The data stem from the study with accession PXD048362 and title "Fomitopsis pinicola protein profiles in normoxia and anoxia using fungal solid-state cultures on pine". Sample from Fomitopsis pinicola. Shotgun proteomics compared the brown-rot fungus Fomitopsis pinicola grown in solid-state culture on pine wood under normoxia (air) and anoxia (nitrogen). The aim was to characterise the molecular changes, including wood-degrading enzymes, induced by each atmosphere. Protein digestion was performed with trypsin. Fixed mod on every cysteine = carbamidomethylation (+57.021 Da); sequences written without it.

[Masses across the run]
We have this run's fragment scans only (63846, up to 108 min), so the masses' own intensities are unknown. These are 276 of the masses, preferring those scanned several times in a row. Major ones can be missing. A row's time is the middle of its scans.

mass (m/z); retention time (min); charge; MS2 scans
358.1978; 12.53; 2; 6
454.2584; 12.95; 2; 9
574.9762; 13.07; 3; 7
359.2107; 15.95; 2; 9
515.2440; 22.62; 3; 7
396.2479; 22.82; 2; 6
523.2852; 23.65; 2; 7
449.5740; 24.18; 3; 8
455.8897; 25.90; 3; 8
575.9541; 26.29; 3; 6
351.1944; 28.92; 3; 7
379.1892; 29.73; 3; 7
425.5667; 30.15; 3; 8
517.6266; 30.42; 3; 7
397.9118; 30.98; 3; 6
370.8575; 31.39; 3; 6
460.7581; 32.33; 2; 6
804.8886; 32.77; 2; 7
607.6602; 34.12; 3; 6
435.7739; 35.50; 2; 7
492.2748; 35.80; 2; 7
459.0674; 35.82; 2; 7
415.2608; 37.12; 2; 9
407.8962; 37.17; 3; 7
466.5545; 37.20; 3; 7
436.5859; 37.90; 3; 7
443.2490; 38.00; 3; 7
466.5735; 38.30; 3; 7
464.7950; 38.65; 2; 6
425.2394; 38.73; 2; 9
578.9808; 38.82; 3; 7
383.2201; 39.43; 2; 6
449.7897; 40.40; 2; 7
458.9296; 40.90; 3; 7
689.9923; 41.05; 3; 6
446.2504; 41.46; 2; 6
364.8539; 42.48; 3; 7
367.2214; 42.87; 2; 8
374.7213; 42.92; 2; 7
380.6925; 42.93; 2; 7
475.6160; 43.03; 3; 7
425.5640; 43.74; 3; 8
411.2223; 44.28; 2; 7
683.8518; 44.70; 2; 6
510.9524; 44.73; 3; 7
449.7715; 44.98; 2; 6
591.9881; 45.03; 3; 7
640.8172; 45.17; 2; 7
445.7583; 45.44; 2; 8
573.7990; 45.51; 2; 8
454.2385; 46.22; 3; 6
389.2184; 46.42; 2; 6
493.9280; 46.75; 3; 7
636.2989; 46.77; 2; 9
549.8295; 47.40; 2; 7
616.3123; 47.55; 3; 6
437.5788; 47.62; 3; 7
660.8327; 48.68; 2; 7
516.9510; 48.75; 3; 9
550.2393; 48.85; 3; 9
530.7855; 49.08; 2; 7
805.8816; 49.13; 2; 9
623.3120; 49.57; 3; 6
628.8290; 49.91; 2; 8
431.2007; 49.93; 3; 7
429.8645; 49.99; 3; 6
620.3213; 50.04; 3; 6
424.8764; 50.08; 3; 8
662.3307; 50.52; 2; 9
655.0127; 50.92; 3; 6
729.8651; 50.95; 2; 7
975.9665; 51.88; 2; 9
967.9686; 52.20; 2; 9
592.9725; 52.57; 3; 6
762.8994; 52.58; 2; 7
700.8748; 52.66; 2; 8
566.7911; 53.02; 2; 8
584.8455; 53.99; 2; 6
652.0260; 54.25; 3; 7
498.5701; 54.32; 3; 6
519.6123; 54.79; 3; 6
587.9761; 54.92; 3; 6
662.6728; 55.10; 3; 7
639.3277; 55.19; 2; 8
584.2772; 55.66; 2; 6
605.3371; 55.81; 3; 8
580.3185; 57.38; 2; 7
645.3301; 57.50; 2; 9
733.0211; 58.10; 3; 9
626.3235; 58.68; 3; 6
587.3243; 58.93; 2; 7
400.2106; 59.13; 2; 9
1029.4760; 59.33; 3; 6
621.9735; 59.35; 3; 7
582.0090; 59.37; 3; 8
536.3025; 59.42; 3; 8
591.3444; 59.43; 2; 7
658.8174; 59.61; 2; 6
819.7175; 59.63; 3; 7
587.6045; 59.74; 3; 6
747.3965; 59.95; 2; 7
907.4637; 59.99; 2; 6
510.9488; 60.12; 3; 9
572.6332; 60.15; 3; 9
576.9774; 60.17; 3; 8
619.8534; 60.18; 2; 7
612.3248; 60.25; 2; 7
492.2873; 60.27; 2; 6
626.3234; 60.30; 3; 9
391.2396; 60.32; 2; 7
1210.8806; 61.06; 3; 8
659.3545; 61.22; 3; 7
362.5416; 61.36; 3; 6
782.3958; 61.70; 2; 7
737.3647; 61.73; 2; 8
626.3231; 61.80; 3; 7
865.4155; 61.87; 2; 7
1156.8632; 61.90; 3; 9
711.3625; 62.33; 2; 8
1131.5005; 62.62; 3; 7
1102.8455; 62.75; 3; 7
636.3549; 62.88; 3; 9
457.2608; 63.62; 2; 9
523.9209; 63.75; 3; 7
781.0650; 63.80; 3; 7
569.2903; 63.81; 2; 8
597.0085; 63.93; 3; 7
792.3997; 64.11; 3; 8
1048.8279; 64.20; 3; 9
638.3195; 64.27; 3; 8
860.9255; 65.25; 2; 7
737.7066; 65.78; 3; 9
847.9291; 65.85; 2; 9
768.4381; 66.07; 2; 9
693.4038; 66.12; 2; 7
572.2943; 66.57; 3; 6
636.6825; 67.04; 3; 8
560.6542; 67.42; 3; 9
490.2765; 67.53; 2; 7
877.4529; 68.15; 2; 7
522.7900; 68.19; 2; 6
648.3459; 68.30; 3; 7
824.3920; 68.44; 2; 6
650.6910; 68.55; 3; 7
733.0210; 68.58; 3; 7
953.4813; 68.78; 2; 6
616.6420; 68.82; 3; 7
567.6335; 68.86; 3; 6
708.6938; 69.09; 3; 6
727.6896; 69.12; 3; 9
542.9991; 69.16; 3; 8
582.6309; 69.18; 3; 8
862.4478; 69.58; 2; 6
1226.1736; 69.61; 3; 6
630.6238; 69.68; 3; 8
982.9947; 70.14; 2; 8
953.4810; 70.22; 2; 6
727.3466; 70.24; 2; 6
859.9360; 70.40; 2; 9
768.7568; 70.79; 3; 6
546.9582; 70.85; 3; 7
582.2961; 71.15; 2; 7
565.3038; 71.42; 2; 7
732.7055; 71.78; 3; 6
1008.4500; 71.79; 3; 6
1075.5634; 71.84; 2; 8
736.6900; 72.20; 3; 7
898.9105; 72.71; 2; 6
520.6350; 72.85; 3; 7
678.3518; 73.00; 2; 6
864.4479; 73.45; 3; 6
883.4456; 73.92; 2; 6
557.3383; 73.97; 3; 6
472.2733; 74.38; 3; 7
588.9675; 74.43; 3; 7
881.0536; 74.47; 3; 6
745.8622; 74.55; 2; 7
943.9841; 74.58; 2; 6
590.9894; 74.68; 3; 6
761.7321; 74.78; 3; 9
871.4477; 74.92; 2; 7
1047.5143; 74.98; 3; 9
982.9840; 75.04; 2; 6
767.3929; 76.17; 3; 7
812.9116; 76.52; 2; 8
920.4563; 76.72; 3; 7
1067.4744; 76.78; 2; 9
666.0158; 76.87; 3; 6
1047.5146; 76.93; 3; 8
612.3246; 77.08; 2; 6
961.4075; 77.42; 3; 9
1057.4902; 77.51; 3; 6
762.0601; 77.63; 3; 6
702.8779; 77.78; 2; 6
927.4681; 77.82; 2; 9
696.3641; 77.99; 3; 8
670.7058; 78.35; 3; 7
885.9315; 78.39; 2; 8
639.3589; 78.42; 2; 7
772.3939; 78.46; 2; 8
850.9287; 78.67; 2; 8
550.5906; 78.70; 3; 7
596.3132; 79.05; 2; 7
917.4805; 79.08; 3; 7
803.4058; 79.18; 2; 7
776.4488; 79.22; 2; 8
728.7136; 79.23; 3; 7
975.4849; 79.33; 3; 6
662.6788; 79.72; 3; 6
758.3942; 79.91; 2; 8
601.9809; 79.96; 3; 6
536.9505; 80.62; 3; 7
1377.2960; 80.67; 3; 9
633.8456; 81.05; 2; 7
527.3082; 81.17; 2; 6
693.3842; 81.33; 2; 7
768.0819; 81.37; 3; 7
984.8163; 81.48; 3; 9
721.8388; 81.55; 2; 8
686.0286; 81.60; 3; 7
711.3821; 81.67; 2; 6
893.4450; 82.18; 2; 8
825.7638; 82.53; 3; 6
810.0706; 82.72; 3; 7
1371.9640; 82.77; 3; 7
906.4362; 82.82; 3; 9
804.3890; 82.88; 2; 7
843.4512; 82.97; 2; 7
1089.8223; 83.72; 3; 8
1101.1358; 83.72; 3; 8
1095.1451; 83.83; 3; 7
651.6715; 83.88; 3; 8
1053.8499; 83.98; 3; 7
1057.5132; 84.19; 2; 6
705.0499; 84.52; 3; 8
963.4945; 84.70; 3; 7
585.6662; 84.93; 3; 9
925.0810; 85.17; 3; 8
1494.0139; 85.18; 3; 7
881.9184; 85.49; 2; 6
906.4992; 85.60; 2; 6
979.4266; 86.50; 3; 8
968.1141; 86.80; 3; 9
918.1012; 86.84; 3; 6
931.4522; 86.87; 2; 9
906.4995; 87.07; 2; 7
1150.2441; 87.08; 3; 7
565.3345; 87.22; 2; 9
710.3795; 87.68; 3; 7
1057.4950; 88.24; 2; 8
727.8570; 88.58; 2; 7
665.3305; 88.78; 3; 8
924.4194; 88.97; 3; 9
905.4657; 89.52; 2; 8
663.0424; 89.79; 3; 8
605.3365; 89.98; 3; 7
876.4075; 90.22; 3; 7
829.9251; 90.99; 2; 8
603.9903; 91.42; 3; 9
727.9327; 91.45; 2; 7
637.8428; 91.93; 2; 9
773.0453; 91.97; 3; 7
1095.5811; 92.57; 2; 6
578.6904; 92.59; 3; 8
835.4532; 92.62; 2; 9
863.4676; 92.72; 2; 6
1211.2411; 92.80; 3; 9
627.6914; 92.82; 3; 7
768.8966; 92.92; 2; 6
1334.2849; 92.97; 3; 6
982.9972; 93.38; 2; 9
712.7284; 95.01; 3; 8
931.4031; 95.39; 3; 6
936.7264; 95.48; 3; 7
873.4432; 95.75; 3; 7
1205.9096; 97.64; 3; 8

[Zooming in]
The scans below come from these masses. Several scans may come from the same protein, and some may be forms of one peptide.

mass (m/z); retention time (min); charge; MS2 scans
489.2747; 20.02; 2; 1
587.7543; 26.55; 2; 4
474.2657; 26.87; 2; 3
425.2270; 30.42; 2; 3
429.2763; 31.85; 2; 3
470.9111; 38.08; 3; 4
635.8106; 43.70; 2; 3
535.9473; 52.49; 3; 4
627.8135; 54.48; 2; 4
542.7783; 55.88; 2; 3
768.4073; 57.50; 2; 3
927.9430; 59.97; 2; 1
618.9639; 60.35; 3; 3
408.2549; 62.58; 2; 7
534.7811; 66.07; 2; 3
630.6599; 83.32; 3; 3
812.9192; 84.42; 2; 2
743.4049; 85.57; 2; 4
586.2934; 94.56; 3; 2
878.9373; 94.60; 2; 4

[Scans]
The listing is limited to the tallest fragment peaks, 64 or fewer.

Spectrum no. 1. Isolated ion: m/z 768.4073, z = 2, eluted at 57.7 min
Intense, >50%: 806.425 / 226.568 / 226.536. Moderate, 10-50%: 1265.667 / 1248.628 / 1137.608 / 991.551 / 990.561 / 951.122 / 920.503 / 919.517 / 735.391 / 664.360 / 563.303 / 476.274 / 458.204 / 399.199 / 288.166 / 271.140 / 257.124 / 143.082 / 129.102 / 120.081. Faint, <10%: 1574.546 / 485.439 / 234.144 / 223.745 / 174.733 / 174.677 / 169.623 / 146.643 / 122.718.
Rank 1: AAQQFAIAATSLESK - 99%
Source protein: Pyruvate decarboxylase (FOMPIDRAFT_1025354, S8DTF3, Fomitopsis schrenkii)
Fragment matches: y2+ (234.144), y4+ (476.274), y5+ (563.303), y6+ (664.360), y7+ (735.391), y8+ (806.425), y9+ (919.517), y10+ (990.561), y11+ (1137.608), y12+ (1265.667), b2+ (143.082), b3+ (271.140), b4+ (399.199), y1-H2O+ (129.102), y12-NH3+ (1248.628), internal QQ (257.124), F immonium (120.081)

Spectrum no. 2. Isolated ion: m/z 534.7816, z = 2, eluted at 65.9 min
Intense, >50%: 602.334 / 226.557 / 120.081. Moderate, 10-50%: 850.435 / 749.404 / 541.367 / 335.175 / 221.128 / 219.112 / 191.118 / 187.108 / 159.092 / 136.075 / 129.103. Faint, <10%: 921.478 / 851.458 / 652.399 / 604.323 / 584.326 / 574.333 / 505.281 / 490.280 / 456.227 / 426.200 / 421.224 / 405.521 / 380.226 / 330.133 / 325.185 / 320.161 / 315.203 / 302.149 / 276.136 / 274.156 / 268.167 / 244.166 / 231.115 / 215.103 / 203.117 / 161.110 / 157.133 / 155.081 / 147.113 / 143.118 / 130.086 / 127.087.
Rank 1: FATFPGIGMK - 99%
Source protein: Pyruvate decarboxylase (FOMPIDRAFT_1025354, S8DTF3, Fomitopsis schrenkii)
Fragment matches: y1+ (147.113), y3+ (335.175), y5+ (505.281), y6+ (602.334), y7+ (749.404), y9+ (921.478), b2+ (219.112), b3+ (320.161), y1-H2O+ (129.103), y1-NH3+ (130.086), b3-H2O+ (302.149), a2+ (191.118), internal PG-CO (127.087), internal PG (155.081), internal PGI (268.167), internal PGIG (325.185), internal PGIGM (456.227), F immonium (120.081)

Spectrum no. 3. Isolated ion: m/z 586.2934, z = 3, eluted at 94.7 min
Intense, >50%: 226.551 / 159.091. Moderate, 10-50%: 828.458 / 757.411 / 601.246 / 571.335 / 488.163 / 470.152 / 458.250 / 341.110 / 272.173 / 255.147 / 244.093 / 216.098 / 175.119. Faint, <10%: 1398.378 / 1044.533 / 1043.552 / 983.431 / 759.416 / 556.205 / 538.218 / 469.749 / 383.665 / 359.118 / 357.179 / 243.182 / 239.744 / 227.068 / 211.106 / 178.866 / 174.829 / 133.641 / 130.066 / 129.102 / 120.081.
Rank 1: EDNEIISQAWLWPR - 99%
Source protein: Pyruvate decarboxylase (FOMPIDRAFT_1025354, S8DTF3, Fomitopsis schrenkii)
Fragment matches: y1+ (175.119), y2+ (272.173), y3+ (458.250), y4+ (571.335), y5+ (757.411), y6+ (828.458), y8+ (1043.552), b3+ (359.118), b4+ (488.163), b5+ (601.246), y2-NH3+ (255.147), b2-H2O+ (227.068), b3-H2O+ (341.110), b4-H2O+ (470.152), b9-NH3+ (983.431), internal SQ (216.098), internal NE (244.093), internal NEI (357.179), W immonium (159.091)

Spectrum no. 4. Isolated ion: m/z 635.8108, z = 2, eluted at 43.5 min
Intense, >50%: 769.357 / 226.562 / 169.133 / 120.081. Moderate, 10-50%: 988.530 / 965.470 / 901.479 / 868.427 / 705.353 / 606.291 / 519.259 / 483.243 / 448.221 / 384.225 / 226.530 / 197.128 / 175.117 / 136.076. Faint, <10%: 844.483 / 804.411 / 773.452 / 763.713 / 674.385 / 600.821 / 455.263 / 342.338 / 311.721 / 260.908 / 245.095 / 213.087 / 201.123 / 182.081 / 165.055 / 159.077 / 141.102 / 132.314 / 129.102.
Rank 1: TGFPVYSAPM[Oxidation]GK - 99%
Source protein: Pyruvate decarboxylase (FOMPIDRAFT_1025354, S8DTF3, Fomitopsis schrenkii)
Fragment matches: y4+ (448.221), y5+ (519.259), y6+ (606.291), y7+ (769.357), y8+ (868.427), y9+ (965.470), y9++ (483.243), b2+ (159.077), y1-H2O+ (129.102), y4-CH4SO+ (384.225), y5-CH4SO+ (455.263), y7-CH4SO+ (705.353), y9-CH4SO+ (901.479), internal PV-CO (169.133), internal PV (197.128), internal PM[Oxidation] (245.095), F immonium (120.081), Y immonium (136.076)

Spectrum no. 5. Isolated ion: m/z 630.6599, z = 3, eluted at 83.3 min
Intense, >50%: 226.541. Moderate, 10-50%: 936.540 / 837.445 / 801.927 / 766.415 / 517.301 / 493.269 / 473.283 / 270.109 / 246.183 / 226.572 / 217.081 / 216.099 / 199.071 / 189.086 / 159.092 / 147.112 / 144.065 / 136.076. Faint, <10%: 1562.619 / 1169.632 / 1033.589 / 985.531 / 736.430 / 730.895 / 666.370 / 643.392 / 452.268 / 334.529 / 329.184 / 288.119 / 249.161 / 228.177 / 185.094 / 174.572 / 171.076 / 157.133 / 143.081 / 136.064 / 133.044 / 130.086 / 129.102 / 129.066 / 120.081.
Rank 1: DTAAAEIDRVLTECVVK - 90%
Source protein: Pyruvate decarboxylase (FOMPIDRAFT_1025354, S8DTF3, Fomitopsis schrenkii)
Fragment matches: y1+ (147.112), y2+ (246.183), y11++ (666.370), y12++ (730.895), y13++ (766.415), y14++ (801.927), y15++ (837.445), b2+ (217.081), b3+ (288.119), y1-H2O+ (129.102), y1-NH3+ (130.086), b2-H2O+ (199.071), b3-H2O+ (270.109), a2+ (189.086), C(cam) immonium (133.044)

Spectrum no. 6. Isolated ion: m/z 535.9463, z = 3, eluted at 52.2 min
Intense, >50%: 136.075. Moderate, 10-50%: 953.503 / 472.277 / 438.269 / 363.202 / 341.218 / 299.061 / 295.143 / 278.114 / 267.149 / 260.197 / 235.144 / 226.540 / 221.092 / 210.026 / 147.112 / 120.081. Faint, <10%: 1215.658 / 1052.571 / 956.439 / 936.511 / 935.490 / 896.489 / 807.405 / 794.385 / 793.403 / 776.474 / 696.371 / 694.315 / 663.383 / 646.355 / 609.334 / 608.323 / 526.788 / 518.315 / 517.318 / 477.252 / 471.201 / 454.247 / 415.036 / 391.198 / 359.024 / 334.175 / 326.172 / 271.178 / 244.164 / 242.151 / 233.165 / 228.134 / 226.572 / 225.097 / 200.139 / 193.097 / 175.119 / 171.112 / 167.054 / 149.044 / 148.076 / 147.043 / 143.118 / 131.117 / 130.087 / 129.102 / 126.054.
Rank 1: YGGIYVGSLSHPDIK - 99%
Source protein: Pyruvate decarboxylase (FOMPIDRAFT_1025354, S8DTF3, Fomitopsis schrenkii)
Fragment matches: y1+ (147.112), y2+ (260.197), y4+ (472.277), y5+ (609.334), y6+ (696.371), y8+ (896.489), y9+ (953.503), y9++ (477.252), y10+ (1052.571), y10++ (526.788), y11++ (608.323), b2+ (221.092), b3+ (278.114), b4+ (391.198), y1-H2O+ (129.102), y1-NH3+ (130.087), y9-H2O+ (935.490), a2+ (193.097), a4+ (363.202), internal GI-CO (143.118), internal GI (171.112), internal SH (225.097), internal GGI (228.134), internal PDI (326.172), internal GIY (334.175), Y immonium (136.075)

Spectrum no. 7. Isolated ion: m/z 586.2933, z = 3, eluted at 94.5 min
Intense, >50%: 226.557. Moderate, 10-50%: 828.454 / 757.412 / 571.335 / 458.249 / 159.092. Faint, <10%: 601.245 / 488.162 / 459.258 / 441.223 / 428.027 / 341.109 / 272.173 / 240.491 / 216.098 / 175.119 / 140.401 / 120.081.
The same precursor as scan 3 and at about the same time. Shared peaks include that scan's b4+, b5+, y1+, y2+, y3+, y4+, y5+ and y6+.
Rank 1: EDNEIISQAWLWPR - 99%
Source protein: Pyruvate decarboxylase (FOMPIDRAFT_1025354, S8DTF3, Fomitopsis schrenkii)
Fragment matches: y1+ (175.119), y2+ (272.173), y3+ (458.249), y4+ (571.335), y5+ (757.412), y6+ (828.454), b4+ (488.162), b5+ (601.245), y3-NH3+ (441.223), b3-H2O+ (341.109), internal SQ (216.098), W immonium (159.092)

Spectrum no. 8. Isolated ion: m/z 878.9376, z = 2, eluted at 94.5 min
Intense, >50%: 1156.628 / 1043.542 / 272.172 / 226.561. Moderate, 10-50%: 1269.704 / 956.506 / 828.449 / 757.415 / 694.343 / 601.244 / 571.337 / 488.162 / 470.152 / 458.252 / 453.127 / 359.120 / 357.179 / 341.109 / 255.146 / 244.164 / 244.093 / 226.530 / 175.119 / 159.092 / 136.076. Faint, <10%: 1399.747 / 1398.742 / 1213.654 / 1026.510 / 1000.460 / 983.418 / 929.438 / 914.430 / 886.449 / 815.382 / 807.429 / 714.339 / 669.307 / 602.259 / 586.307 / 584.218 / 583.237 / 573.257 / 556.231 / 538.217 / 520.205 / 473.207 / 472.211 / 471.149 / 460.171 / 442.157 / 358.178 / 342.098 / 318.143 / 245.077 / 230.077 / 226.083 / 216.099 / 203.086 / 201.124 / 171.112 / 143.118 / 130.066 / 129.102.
The same neutral mass as scan 3, at another charge and at about the same time. The peaks in common include that scan's b5+, y1+, y2+, y3+, y4+, y5+, y6+ and y8+.
Rank 1: EDNEIISQAWLWPR - 99%
Source protein: Pyruvate decarboxylase (FOMPIDRAFT_1025354, S8DTF3, Fomitopsis schrenkii)
Fragment matches: y1+ (175.119), y2+ (272.172), y3+ (458.252), y4+ (571.337), y5+ (757.415), y6+ (828.449), y7+ (956.506), y8+ (1043.542), y9+ (1156.628), y10+ (1269.704), y11+ (1398.742), b2+ (245.077), b3+ (359.120), b4+ (488.162), b5+ (601.244), b6+ (714.339), b9+ (1000.460), y2-NH3+ (255.146), y8-NH3+ (1026.510), b3-H2O+ (341.109), b3-NH3+ (342.098), b4-H2O+ (470.152), b5-H2O+ (583.237), b5-NH3+ (584.218), internal IS (201.124), internal SQ (216.099), internal NE-H2O (226.083), internal DN (230.077), internal NE (244.093), internal NEI (357.179), W immonium (159.092), y11+ iso1 (1399.747)

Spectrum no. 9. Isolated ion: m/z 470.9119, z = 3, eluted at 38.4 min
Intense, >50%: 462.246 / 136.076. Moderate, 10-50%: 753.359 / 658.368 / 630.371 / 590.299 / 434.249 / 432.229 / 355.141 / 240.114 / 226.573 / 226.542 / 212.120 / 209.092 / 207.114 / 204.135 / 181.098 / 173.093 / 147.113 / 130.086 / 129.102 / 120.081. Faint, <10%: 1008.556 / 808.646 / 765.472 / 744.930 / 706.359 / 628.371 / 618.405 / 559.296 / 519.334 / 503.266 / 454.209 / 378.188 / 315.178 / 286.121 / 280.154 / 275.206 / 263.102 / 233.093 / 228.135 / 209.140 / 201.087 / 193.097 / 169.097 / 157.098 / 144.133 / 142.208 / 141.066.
Rank 1: RTGFPVYSAPMGK - 99%
Source protein: Pyruvate decarboxylase (FOMPIDRAFT_1025354, S8DTF3, Fomitopsis schrenkii)
Fragment matches: y1+ (147.113), y2+ (204.135), y4+ (432.229), y5+ (503.266), y6+ (590.299), y7+ (753.359), b3+ (315.178), b4+ (462.246), b5+ (559.296), b5++ (280.154), b6+ (658.368), y1-H2O+ (129.102), y1-NH3+ (130.086), a4+ (434.249), a6+ (630.371), internal AP (169.097), internal PMG (286.121), F immonium (120.081), Y immonium (136.076)

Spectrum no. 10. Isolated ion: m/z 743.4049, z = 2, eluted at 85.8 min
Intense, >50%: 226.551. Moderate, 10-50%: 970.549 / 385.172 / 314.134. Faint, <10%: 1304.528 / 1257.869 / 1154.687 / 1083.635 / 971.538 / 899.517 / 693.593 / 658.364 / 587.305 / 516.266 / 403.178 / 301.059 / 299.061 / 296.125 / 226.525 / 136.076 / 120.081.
Rank 1: [Acetyl]-STTAIAQLQAAVNR - 90%
Source protein: Pyruvate decarboxylase (FOMPIDRAFT_1025354, S8DTF3, Fomitopsis schrenkii)
Fragment matches: y6+ (658.364), y8+ (899.517), y9+ (970.549), y10+ (1083.635), b4+ (403.178), b5+ (516.266), b6+ (587.305), b3-H2O+ (314.134), b4-H2O+ (385.172)

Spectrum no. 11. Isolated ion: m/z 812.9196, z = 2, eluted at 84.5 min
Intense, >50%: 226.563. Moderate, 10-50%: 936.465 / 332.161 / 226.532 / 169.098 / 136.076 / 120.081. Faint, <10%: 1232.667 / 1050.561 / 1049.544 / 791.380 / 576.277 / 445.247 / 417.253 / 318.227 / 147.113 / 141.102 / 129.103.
Rank 1: PAYLMLPTDLAYEK - 90%
Source protein: Pyruvate decarboxylase (FOMPIDRAFT_1025354, S8DTF3, Fomitopsis schrenkii)
Fragment matches: y1+ (147.113), y8+ (936.465), y9+ (1049.544), b2+ (169.098), b3+ (332.161), b4+ (445.247), b5+ (576.277), y1-H2O+ (129.103), a2+ (141.102), a4+ (417.253), Y immonium (136.076)

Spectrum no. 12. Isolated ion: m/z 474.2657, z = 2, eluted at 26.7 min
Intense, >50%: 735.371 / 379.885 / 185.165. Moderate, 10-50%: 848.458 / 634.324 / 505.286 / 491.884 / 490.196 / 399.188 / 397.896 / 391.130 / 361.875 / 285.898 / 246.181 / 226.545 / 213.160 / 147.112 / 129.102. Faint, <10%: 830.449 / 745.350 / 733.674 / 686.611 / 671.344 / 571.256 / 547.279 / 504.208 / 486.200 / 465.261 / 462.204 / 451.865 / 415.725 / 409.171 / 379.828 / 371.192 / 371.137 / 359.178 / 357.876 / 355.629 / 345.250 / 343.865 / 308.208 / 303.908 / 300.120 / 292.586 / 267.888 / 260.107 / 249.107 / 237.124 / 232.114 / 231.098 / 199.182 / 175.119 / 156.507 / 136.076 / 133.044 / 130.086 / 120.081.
Rank 1: VLTECVVK - 99%
Source protein: Pyruvate decarboxylase (FOMPIDRAFT_1025354, S8DTF3, Fomitopsis schrenkii)
Fragment matches: y1+ (147.112), y2+ (246.181), y3+ (345.250), y5+ (634.324), y6+ (735.371), y7+ (848.458), b2+ (213.160), y1-H2O+ (129.102), y1-NH3+ (130.086), y7-H2O+ (830.449), y7-H2O++ (415.725), a2+ (185.165), precursor-H2O++ (465.261), internal TE (231.098), internal CV (260.107), internal TEC (391.130), internal TECV (490.196), C(cam) immonium (133.044)

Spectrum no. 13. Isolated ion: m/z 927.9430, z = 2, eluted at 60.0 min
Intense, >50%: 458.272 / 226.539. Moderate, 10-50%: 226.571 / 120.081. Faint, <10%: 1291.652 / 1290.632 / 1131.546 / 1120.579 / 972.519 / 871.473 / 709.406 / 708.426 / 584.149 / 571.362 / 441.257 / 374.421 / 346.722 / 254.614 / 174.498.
Rank 1: SDFNTGNFTYHIPVSR - 90%
Source protein: Pyruvate decarboxylase (FOMPIDRAFT_1025354, S8DTF3, Fomitopsis schrenkii)
Fragment matches: y4+ (458.272), y5+ (571.362), y6+ (708.426), y7+ (871.473), y8+ (972.519), F immonium (120.081)

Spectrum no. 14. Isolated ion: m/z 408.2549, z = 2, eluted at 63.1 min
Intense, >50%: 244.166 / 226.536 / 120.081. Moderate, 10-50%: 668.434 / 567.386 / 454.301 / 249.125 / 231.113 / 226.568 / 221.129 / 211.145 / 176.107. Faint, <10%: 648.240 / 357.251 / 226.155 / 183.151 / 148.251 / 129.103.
Rank 1: FTLPLPK - 99%
Source protein: Pyruvate decarboxylase (FOMPIDRAFT_1025354, S8DTF3, Fomitopsis schrenkii)
Fragment matches: y2+ (244.166), y3+ (357.251), y4+ (454.301), y5+ (567.386), y6+ (668.434), b2+ (249.125), y1-H2O+ (129.103), y2-H2O+ (226.155), b2-H2O+ (231.113), a2+ (221.129), internal LP-CO (183.151), internal LP (211.145), F immonium (120.081)

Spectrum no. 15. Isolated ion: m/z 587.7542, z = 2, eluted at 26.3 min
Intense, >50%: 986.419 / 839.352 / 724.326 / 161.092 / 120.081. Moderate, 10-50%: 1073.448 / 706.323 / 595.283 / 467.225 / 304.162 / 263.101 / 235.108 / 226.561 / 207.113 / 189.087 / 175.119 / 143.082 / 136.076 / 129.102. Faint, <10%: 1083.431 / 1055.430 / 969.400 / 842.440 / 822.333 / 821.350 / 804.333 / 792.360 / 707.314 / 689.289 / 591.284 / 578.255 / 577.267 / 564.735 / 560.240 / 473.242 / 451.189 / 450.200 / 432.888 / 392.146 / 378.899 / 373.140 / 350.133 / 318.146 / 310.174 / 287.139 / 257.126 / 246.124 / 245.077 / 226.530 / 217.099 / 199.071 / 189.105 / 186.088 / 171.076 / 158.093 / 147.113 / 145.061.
Rank 1: TSFDEQYER - 99%
Source protein: Pyruvate decarboxylase (FOMPIDRAFT_1025354, S8DTF3, Fomitopsis schrenkii)
Fragment matches: y1+ (175.119), y2+ (304.162), y3+ (467.225), y4+ (595.283), y5+ (724.326), y6+ (839.352), y7+ (986.419), y8+ (1073.448), b2+ (189.087), y1-NH3+ (158.093), y2-NH3+ (287.139), y3-NH3+ (450.200), y4-H2O+ (577.267), y4-NH3+ (578.255), y6-H2O+ (821.350), y6-NH3+ (822.333), y7-NH3+ (969.400), b2-H2O+ (171.076), b3-H2O+ (318.146), a2+ (161.092), internal SF-CO (207.113), internal SF (235.108), internal DE (245.077), internal FD (263.101), internal SFD (350.133), internal FDE (392.146), F immonium (120.081), Y immonium (136.076)
Another precursor seems to contribute: KGQGGYNSEANAIYYK (3+, m/z 588.28): y1+ (147.113), y2+ (310.174), y3+ (473.242), b6+ (591.284), b8+ (792.360), y7+ (842.440)

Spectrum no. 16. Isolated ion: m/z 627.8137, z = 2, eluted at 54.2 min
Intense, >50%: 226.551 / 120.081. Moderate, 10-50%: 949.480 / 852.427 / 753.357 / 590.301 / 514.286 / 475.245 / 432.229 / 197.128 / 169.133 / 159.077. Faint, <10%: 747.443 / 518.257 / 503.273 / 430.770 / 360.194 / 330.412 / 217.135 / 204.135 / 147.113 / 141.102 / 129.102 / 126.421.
Against scan 4, the neutral mass is about 15.99 Da lighter. Shared peaks include scan 4's b2+. Shifted by that mass: scan 4's y4+ to 432.229, y5+ to 503.273, y6+ to 590.301, y7+ to 753.357, y8+ to 852.427.
Rank 1: TGFPVYSAPMGK - 99%
Source protein: Pyruvate decarboxylase (FOMPIDRAFT_1025354, S8DTF3, Fomitopsis schrenkii)
Fragment matches: y1+ (147.113), y2+ (204.135), y4+ (432.229), y5+ (503.273), y6+ (590.301), y7+ (753.357), y8+ (852.427), y9+ (949.480), y9++ (475.245), b2+ (159.077), y1-H2O+ (129.102), internal PV-CO (169.133), internal PV (197.128), internal PVY (360.194), F immonium (120.081)

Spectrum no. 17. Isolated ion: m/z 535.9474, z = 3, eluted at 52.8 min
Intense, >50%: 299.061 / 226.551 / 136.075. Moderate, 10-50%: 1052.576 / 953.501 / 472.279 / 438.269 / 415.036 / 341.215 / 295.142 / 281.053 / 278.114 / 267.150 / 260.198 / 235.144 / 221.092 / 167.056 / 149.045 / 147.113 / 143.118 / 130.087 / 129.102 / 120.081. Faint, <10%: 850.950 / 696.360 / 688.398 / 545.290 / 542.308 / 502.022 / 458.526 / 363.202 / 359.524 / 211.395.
The same precursor as scan 6. Recurring here: scan 6's b2+, b3+, y1+, y2+, y4+, y6+, y9+ and y10+.
Rank 1: YGGIYVGSLSHPDIK - 99%
Source protein: Pyruvate decarboxylase (FOMPIDRAFT_1025354, S8DTF3, Fomitopsis schrenkii)
Fragment matches: y1+ (147.113), y2+ (260.198), y4+ (472.279), y6+ (696.360), y9+ (953.501), y10+ (1052.576), b2+ (221.092), b3+ (278.114), y1-H2O+ (129.102), y1-NH3+ (130.087), Y immonium (136.075)

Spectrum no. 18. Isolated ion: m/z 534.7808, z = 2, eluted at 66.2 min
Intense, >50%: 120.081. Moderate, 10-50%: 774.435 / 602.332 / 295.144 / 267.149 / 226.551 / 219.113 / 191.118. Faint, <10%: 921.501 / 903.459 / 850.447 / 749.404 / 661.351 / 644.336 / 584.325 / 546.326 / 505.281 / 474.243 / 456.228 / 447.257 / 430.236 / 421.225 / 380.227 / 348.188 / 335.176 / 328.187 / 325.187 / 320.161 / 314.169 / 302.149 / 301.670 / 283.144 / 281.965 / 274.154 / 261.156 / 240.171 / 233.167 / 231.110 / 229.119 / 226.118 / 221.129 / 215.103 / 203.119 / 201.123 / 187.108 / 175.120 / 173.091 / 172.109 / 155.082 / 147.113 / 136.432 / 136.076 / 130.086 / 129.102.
The same precursor as scan 2 and at about the same time. Recurring here: scan 2's b2+, b3+, y1+, y3+, y5+, y6+ and y7+.
Rank 1: FATFPGIGMK - 99%
Source protein: Pyruvate decarboxylase (FOMPIDRAFT_1025354, S8DTF3, Fomitopsis schrenkii)
Fragment matches: y1+ (147.113), y3+ (335.176), y5+ (505.281), y6+ (602.332), y6++ (301.670), y7+ (749.404), y8+ (850.447), b2+ (219.113), b3+ (320.161), y1-H2O+ (129.102), y1-NH3+ (130.086), b3-H2O+ (302.149), a2+ (191.118), internal PG (155.082), internal AT (173.091), internal PGIG (325.187), internal PGIGM (456.228), F immonium (120.081)
Another precursor seems to contribute: FFIDVVSNK (2+, m/z 534.79): y2+ (261.156), b2+ (295.144), y3+ (348.188), y4+ (447.257), y5+ (546.326), y6+ (661.351), y7+ (774.435), y8+ (921.501)

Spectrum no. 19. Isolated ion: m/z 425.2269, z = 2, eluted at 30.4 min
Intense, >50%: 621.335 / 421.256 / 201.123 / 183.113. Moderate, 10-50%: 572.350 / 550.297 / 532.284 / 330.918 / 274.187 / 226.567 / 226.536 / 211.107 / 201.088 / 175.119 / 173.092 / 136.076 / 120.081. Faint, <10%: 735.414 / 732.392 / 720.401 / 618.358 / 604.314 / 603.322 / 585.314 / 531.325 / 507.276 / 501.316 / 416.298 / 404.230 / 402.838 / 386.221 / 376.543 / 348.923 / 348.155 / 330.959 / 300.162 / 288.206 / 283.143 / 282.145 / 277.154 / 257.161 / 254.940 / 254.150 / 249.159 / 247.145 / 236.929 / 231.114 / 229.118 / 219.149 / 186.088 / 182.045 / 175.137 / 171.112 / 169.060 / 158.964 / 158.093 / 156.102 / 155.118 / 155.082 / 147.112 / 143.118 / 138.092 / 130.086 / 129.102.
Rank 1: EVAEFVR - 99%
Source protein: Pyruvate decarboxylase (FOMPIDRAFT_1025354, S8DTF3, Fomitopsis schrenkii)
Fragment matches: y1+ (175.119), y2+ (274.187), y3+ (421.256), y4+ (550.297), y5+ (621.335), y6+ (720.401), b2+ (229.118), y1-NH3+ (158.093), y2-NH3+ (257.161), y3-NH3+ (404.230), y4-H2O+ (532.284), y5-H2O+ (603.322), y5-NH3+ (604.314), b2-H2O+ (211.107), b3-H2O+ (282.145), a2+ (201.123), internal VA-CO (143.118), internal VA (171.112), internal AE-CO (173.092), internal AE (201.088), internal FV-CO (219.149), internal FV (247.145), internal AEF (348.155), F immonium (120.081)

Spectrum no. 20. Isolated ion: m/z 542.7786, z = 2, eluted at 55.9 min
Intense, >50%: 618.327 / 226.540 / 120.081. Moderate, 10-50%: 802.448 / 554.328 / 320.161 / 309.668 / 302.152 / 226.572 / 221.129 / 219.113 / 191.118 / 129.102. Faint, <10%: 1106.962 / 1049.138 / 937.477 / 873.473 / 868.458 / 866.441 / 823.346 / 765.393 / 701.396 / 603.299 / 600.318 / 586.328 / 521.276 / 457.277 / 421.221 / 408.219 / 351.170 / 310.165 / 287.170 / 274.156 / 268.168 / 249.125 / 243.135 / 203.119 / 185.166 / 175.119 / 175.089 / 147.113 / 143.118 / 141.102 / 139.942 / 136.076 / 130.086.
Against scan 2, this peptide measures about 15.99 Da heavier. Shared peaks include scan 2's b2+, b3+ and y1+. Moved by the same mass: that scan's y3+ to 351.170, y5+ to 521.276, y6+ to 618.327, y7+ to 765.393, y9+ to 937.477.
Rank 1: FATFPGIGM[Oxidation]K - 99%
Source protein: Pyruvate decarboxylase (FOMPIDRAFT_1025354, S8DTF3, Fomitopsis schrenkii)
Fragment matches: y1+ (147.113), y3+ (351.170), y5+ (521.276), y6+ (618.327), y6++ (309.668), y7+ (765.393), y8+ (866.441), y9+ (937.477), b2+ (219.113), b3+ (320.161), y1-H2O+ (129.102), y1-NH3+ (130.086), y3-CH4SO+ (287.170), y5-CH4SO+ (457.277), y6-CH4SO+ (554.328), y7-CH4SO+ (701.396), y8-CH4SO+ (802.448), b3-H2O+ (302.152), a2+ (191.118), internal TF-CO (221.129), internal TF (249.125), internal PGI (268.168), F immonium (120.081)

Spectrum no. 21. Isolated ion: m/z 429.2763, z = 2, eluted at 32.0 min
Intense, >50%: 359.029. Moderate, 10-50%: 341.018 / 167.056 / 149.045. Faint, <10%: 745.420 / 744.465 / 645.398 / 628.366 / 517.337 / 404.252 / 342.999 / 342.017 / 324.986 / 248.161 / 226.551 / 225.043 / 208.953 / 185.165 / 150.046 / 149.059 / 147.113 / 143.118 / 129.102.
Rank 1: LVQLGVTK - 90%
Source protein: Pyruvate decarboxylase (FOMPIDRAFT_1025354, S8DTF3, Fomitopsis schrenkii)
Fragment matches: y1+ (147.113), y2+ (248.161), y4+ (404.252), y5+ (517.337), y6+ (645.398), y7+ (744.465), y1-H2O+ (129.102), y6-NH3+ (628.366), a2+ (185.165)

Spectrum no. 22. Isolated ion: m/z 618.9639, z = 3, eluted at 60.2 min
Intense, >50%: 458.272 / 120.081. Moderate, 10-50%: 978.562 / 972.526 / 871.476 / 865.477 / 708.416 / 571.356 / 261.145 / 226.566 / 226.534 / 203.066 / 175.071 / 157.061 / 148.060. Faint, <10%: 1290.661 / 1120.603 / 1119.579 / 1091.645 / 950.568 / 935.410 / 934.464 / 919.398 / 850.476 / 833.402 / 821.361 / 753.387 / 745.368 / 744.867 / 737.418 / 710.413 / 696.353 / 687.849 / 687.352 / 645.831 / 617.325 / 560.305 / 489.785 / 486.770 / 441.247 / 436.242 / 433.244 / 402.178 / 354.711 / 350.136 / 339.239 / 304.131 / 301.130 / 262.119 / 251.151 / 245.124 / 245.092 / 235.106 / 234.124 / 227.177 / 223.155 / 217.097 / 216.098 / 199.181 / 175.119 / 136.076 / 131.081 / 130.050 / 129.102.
Same neutral mass as scan 13, in a different charge state and at about the same time. Recurring here: scan 13's y4+, y5+, y6+, y7+ and y8+.
Rank 1: SDFNTGNFTYHIPVSR - 99%
Source protein: Pyruvate decarboxylase (FOMPIDRAFT_1025354, S8DTF3, Fomitopsis schrenkii)
Fragment matches: y1+ (175.119), y4+ (458.272), y5+ (571.356), y6+ (708.416), y6++ (354.711), y7+ (871.476), y7++ (436.242), y8+ (972.526), y8++ (486.770), y9+ (1119.579), y9++ (560.305), y10++ (617.325), y11+ (1290.661), y11++ (645.831), y12++ (696.353), y13++ (753.387), b2+ (203.066), b3+ (350.136), y2-NH3+ (245.124), y4-NH3+ (441.247), y12-H2O++ (687.352), y12-NH3++ (687.849), y13-NH3++ (744.867), a2+ (175.071), internal NT (216.098), internal HI-CO (223.155), internal FN-CO (234.124), internal HI (251.151), internal FN (262.119), internal YH (301.130), internal TYH (402.178), F immonium (120.081), Y immonium (136.076), y13-NH3++ iso1 (745.368)

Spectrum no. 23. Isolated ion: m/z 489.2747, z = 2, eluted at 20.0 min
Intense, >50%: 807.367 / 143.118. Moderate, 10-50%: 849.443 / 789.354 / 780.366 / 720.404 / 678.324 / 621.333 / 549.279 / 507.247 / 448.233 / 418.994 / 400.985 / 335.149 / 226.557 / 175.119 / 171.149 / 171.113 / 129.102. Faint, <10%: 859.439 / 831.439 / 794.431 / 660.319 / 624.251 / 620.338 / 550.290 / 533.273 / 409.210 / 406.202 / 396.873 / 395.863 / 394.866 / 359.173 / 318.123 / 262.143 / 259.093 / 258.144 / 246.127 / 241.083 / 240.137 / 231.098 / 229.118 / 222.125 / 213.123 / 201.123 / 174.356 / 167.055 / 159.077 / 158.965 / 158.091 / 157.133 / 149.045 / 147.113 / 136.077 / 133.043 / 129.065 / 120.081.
Compared with scan 19, the neutral mass is about 128.10 Da heavier. Recurring here: that scan's y1+, y4+, y5+ and y6+.
Rank 1: KEVAEFVR - 99%
Source protein: Pyruvate decarboxylase (FOMPIDRAFT_1025354, S8DTF3, Fomitopsis schrenkii)
Fragment matches: y1+ (175.119), y4+ (550.290), y5+ (621.333), y6+ (720.404), y7+ (849.443), b2+ (258.144), y1-NH3+ (158.091), y4-NH3+ (533.273), y7-H2O+ (831.439), b2-H2O+ (240.137), F immonium (120.081)
Another precursor seems to contribute: AVEETLCR (2+, m/z 489.24): b2+ (171.113), y2+ (335.149), y3+ (448.233), y4+ (549.279), y5+ (678.324), y6+ (807.367)

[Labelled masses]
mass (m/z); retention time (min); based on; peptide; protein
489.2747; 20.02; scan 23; KEVAEFVR; Pyruvate decarboxylase (S8DTF3)
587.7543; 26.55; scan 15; TSFDEQYER; Pyruvate decarboxylase (S8DTF3)
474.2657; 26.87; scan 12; VLTECVVK; Pyruvate decarboxylase (S8DTF3)
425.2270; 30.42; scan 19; EVAEFVR; Pyruvate decarboxylase (S8DTF3)
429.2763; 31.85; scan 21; LVQLGVTK; Pyruvate decarboxylase (S8DTF3)
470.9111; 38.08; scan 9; RTGFPVYSAPMGK; Pyruvate decarboxylase (S8DTF3)
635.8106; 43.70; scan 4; TGFPVYSAPM[Oxidation]GK; Pyruvate decarboxylase (S8DTF3)
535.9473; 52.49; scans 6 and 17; YGGIYVGSLSHPDIK; Pyruvate decarboxylase (S8DTF3)
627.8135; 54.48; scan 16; TGFPVYSAPMGK; Pyruvate decarboxylase (S8DTF3)
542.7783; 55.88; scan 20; FATFPGIGM[Oxidation]K; Pyruvate decarboxylase (S8DTF3)
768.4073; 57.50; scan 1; AAQQFAIAATSLESK; Pyruvate decarboxylase (S8DTF3)
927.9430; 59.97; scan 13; SDFNTGNFTYHIPVSR; Pyruvate decarboxylase (S8DTF3)
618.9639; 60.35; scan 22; SDFNTGNFTYHIPVSR; Pyruvate decarboxylase (S8DTF3)
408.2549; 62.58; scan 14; FTLPLPK; Pyruvate decarboxylase (S8DTF3)
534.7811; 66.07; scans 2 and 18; FATFPGIGMK; Pyruvate decarboxylase (S8DTF3)
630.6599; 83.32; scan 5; DTAAAEIDRVLTECVVK; Pyruvate decarboxylase (S8DTF3)
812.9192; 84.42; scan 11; PAYLMLPTDLAYEK; Pyruvate decarboxylase (S8DTF3)
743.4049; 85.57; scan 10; [Acetyl]-STTAIAQLQAAVNR; Pyruvate decarboxylase (S8DTF3)
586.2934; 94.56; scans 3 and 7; EDNEIISQAWLWPR; Pyruvate decarboxylase (S8DTF3)
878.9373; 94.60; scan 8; EDNEIISQAWLWPR; Pyruvate decarboxylase (S8DTF3)

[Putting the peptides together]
- Scans 1, 2, 3, 4, 5, 6, 7, 8, 9, 10, 11, 12, 13, 14, 15, 16, 17, 18, 19, 20, 21, 22 and 23: 16 peptides of Pyruvate decarboxylase (FOMPIDRAFT_1025354, S8DTF3, Fomitopsis schrenkii). These scans cover residues 2-15, 47-54, 147-178, 181-194, 249-293, 310-325, 338-347 and 372-392 of its 589 residues.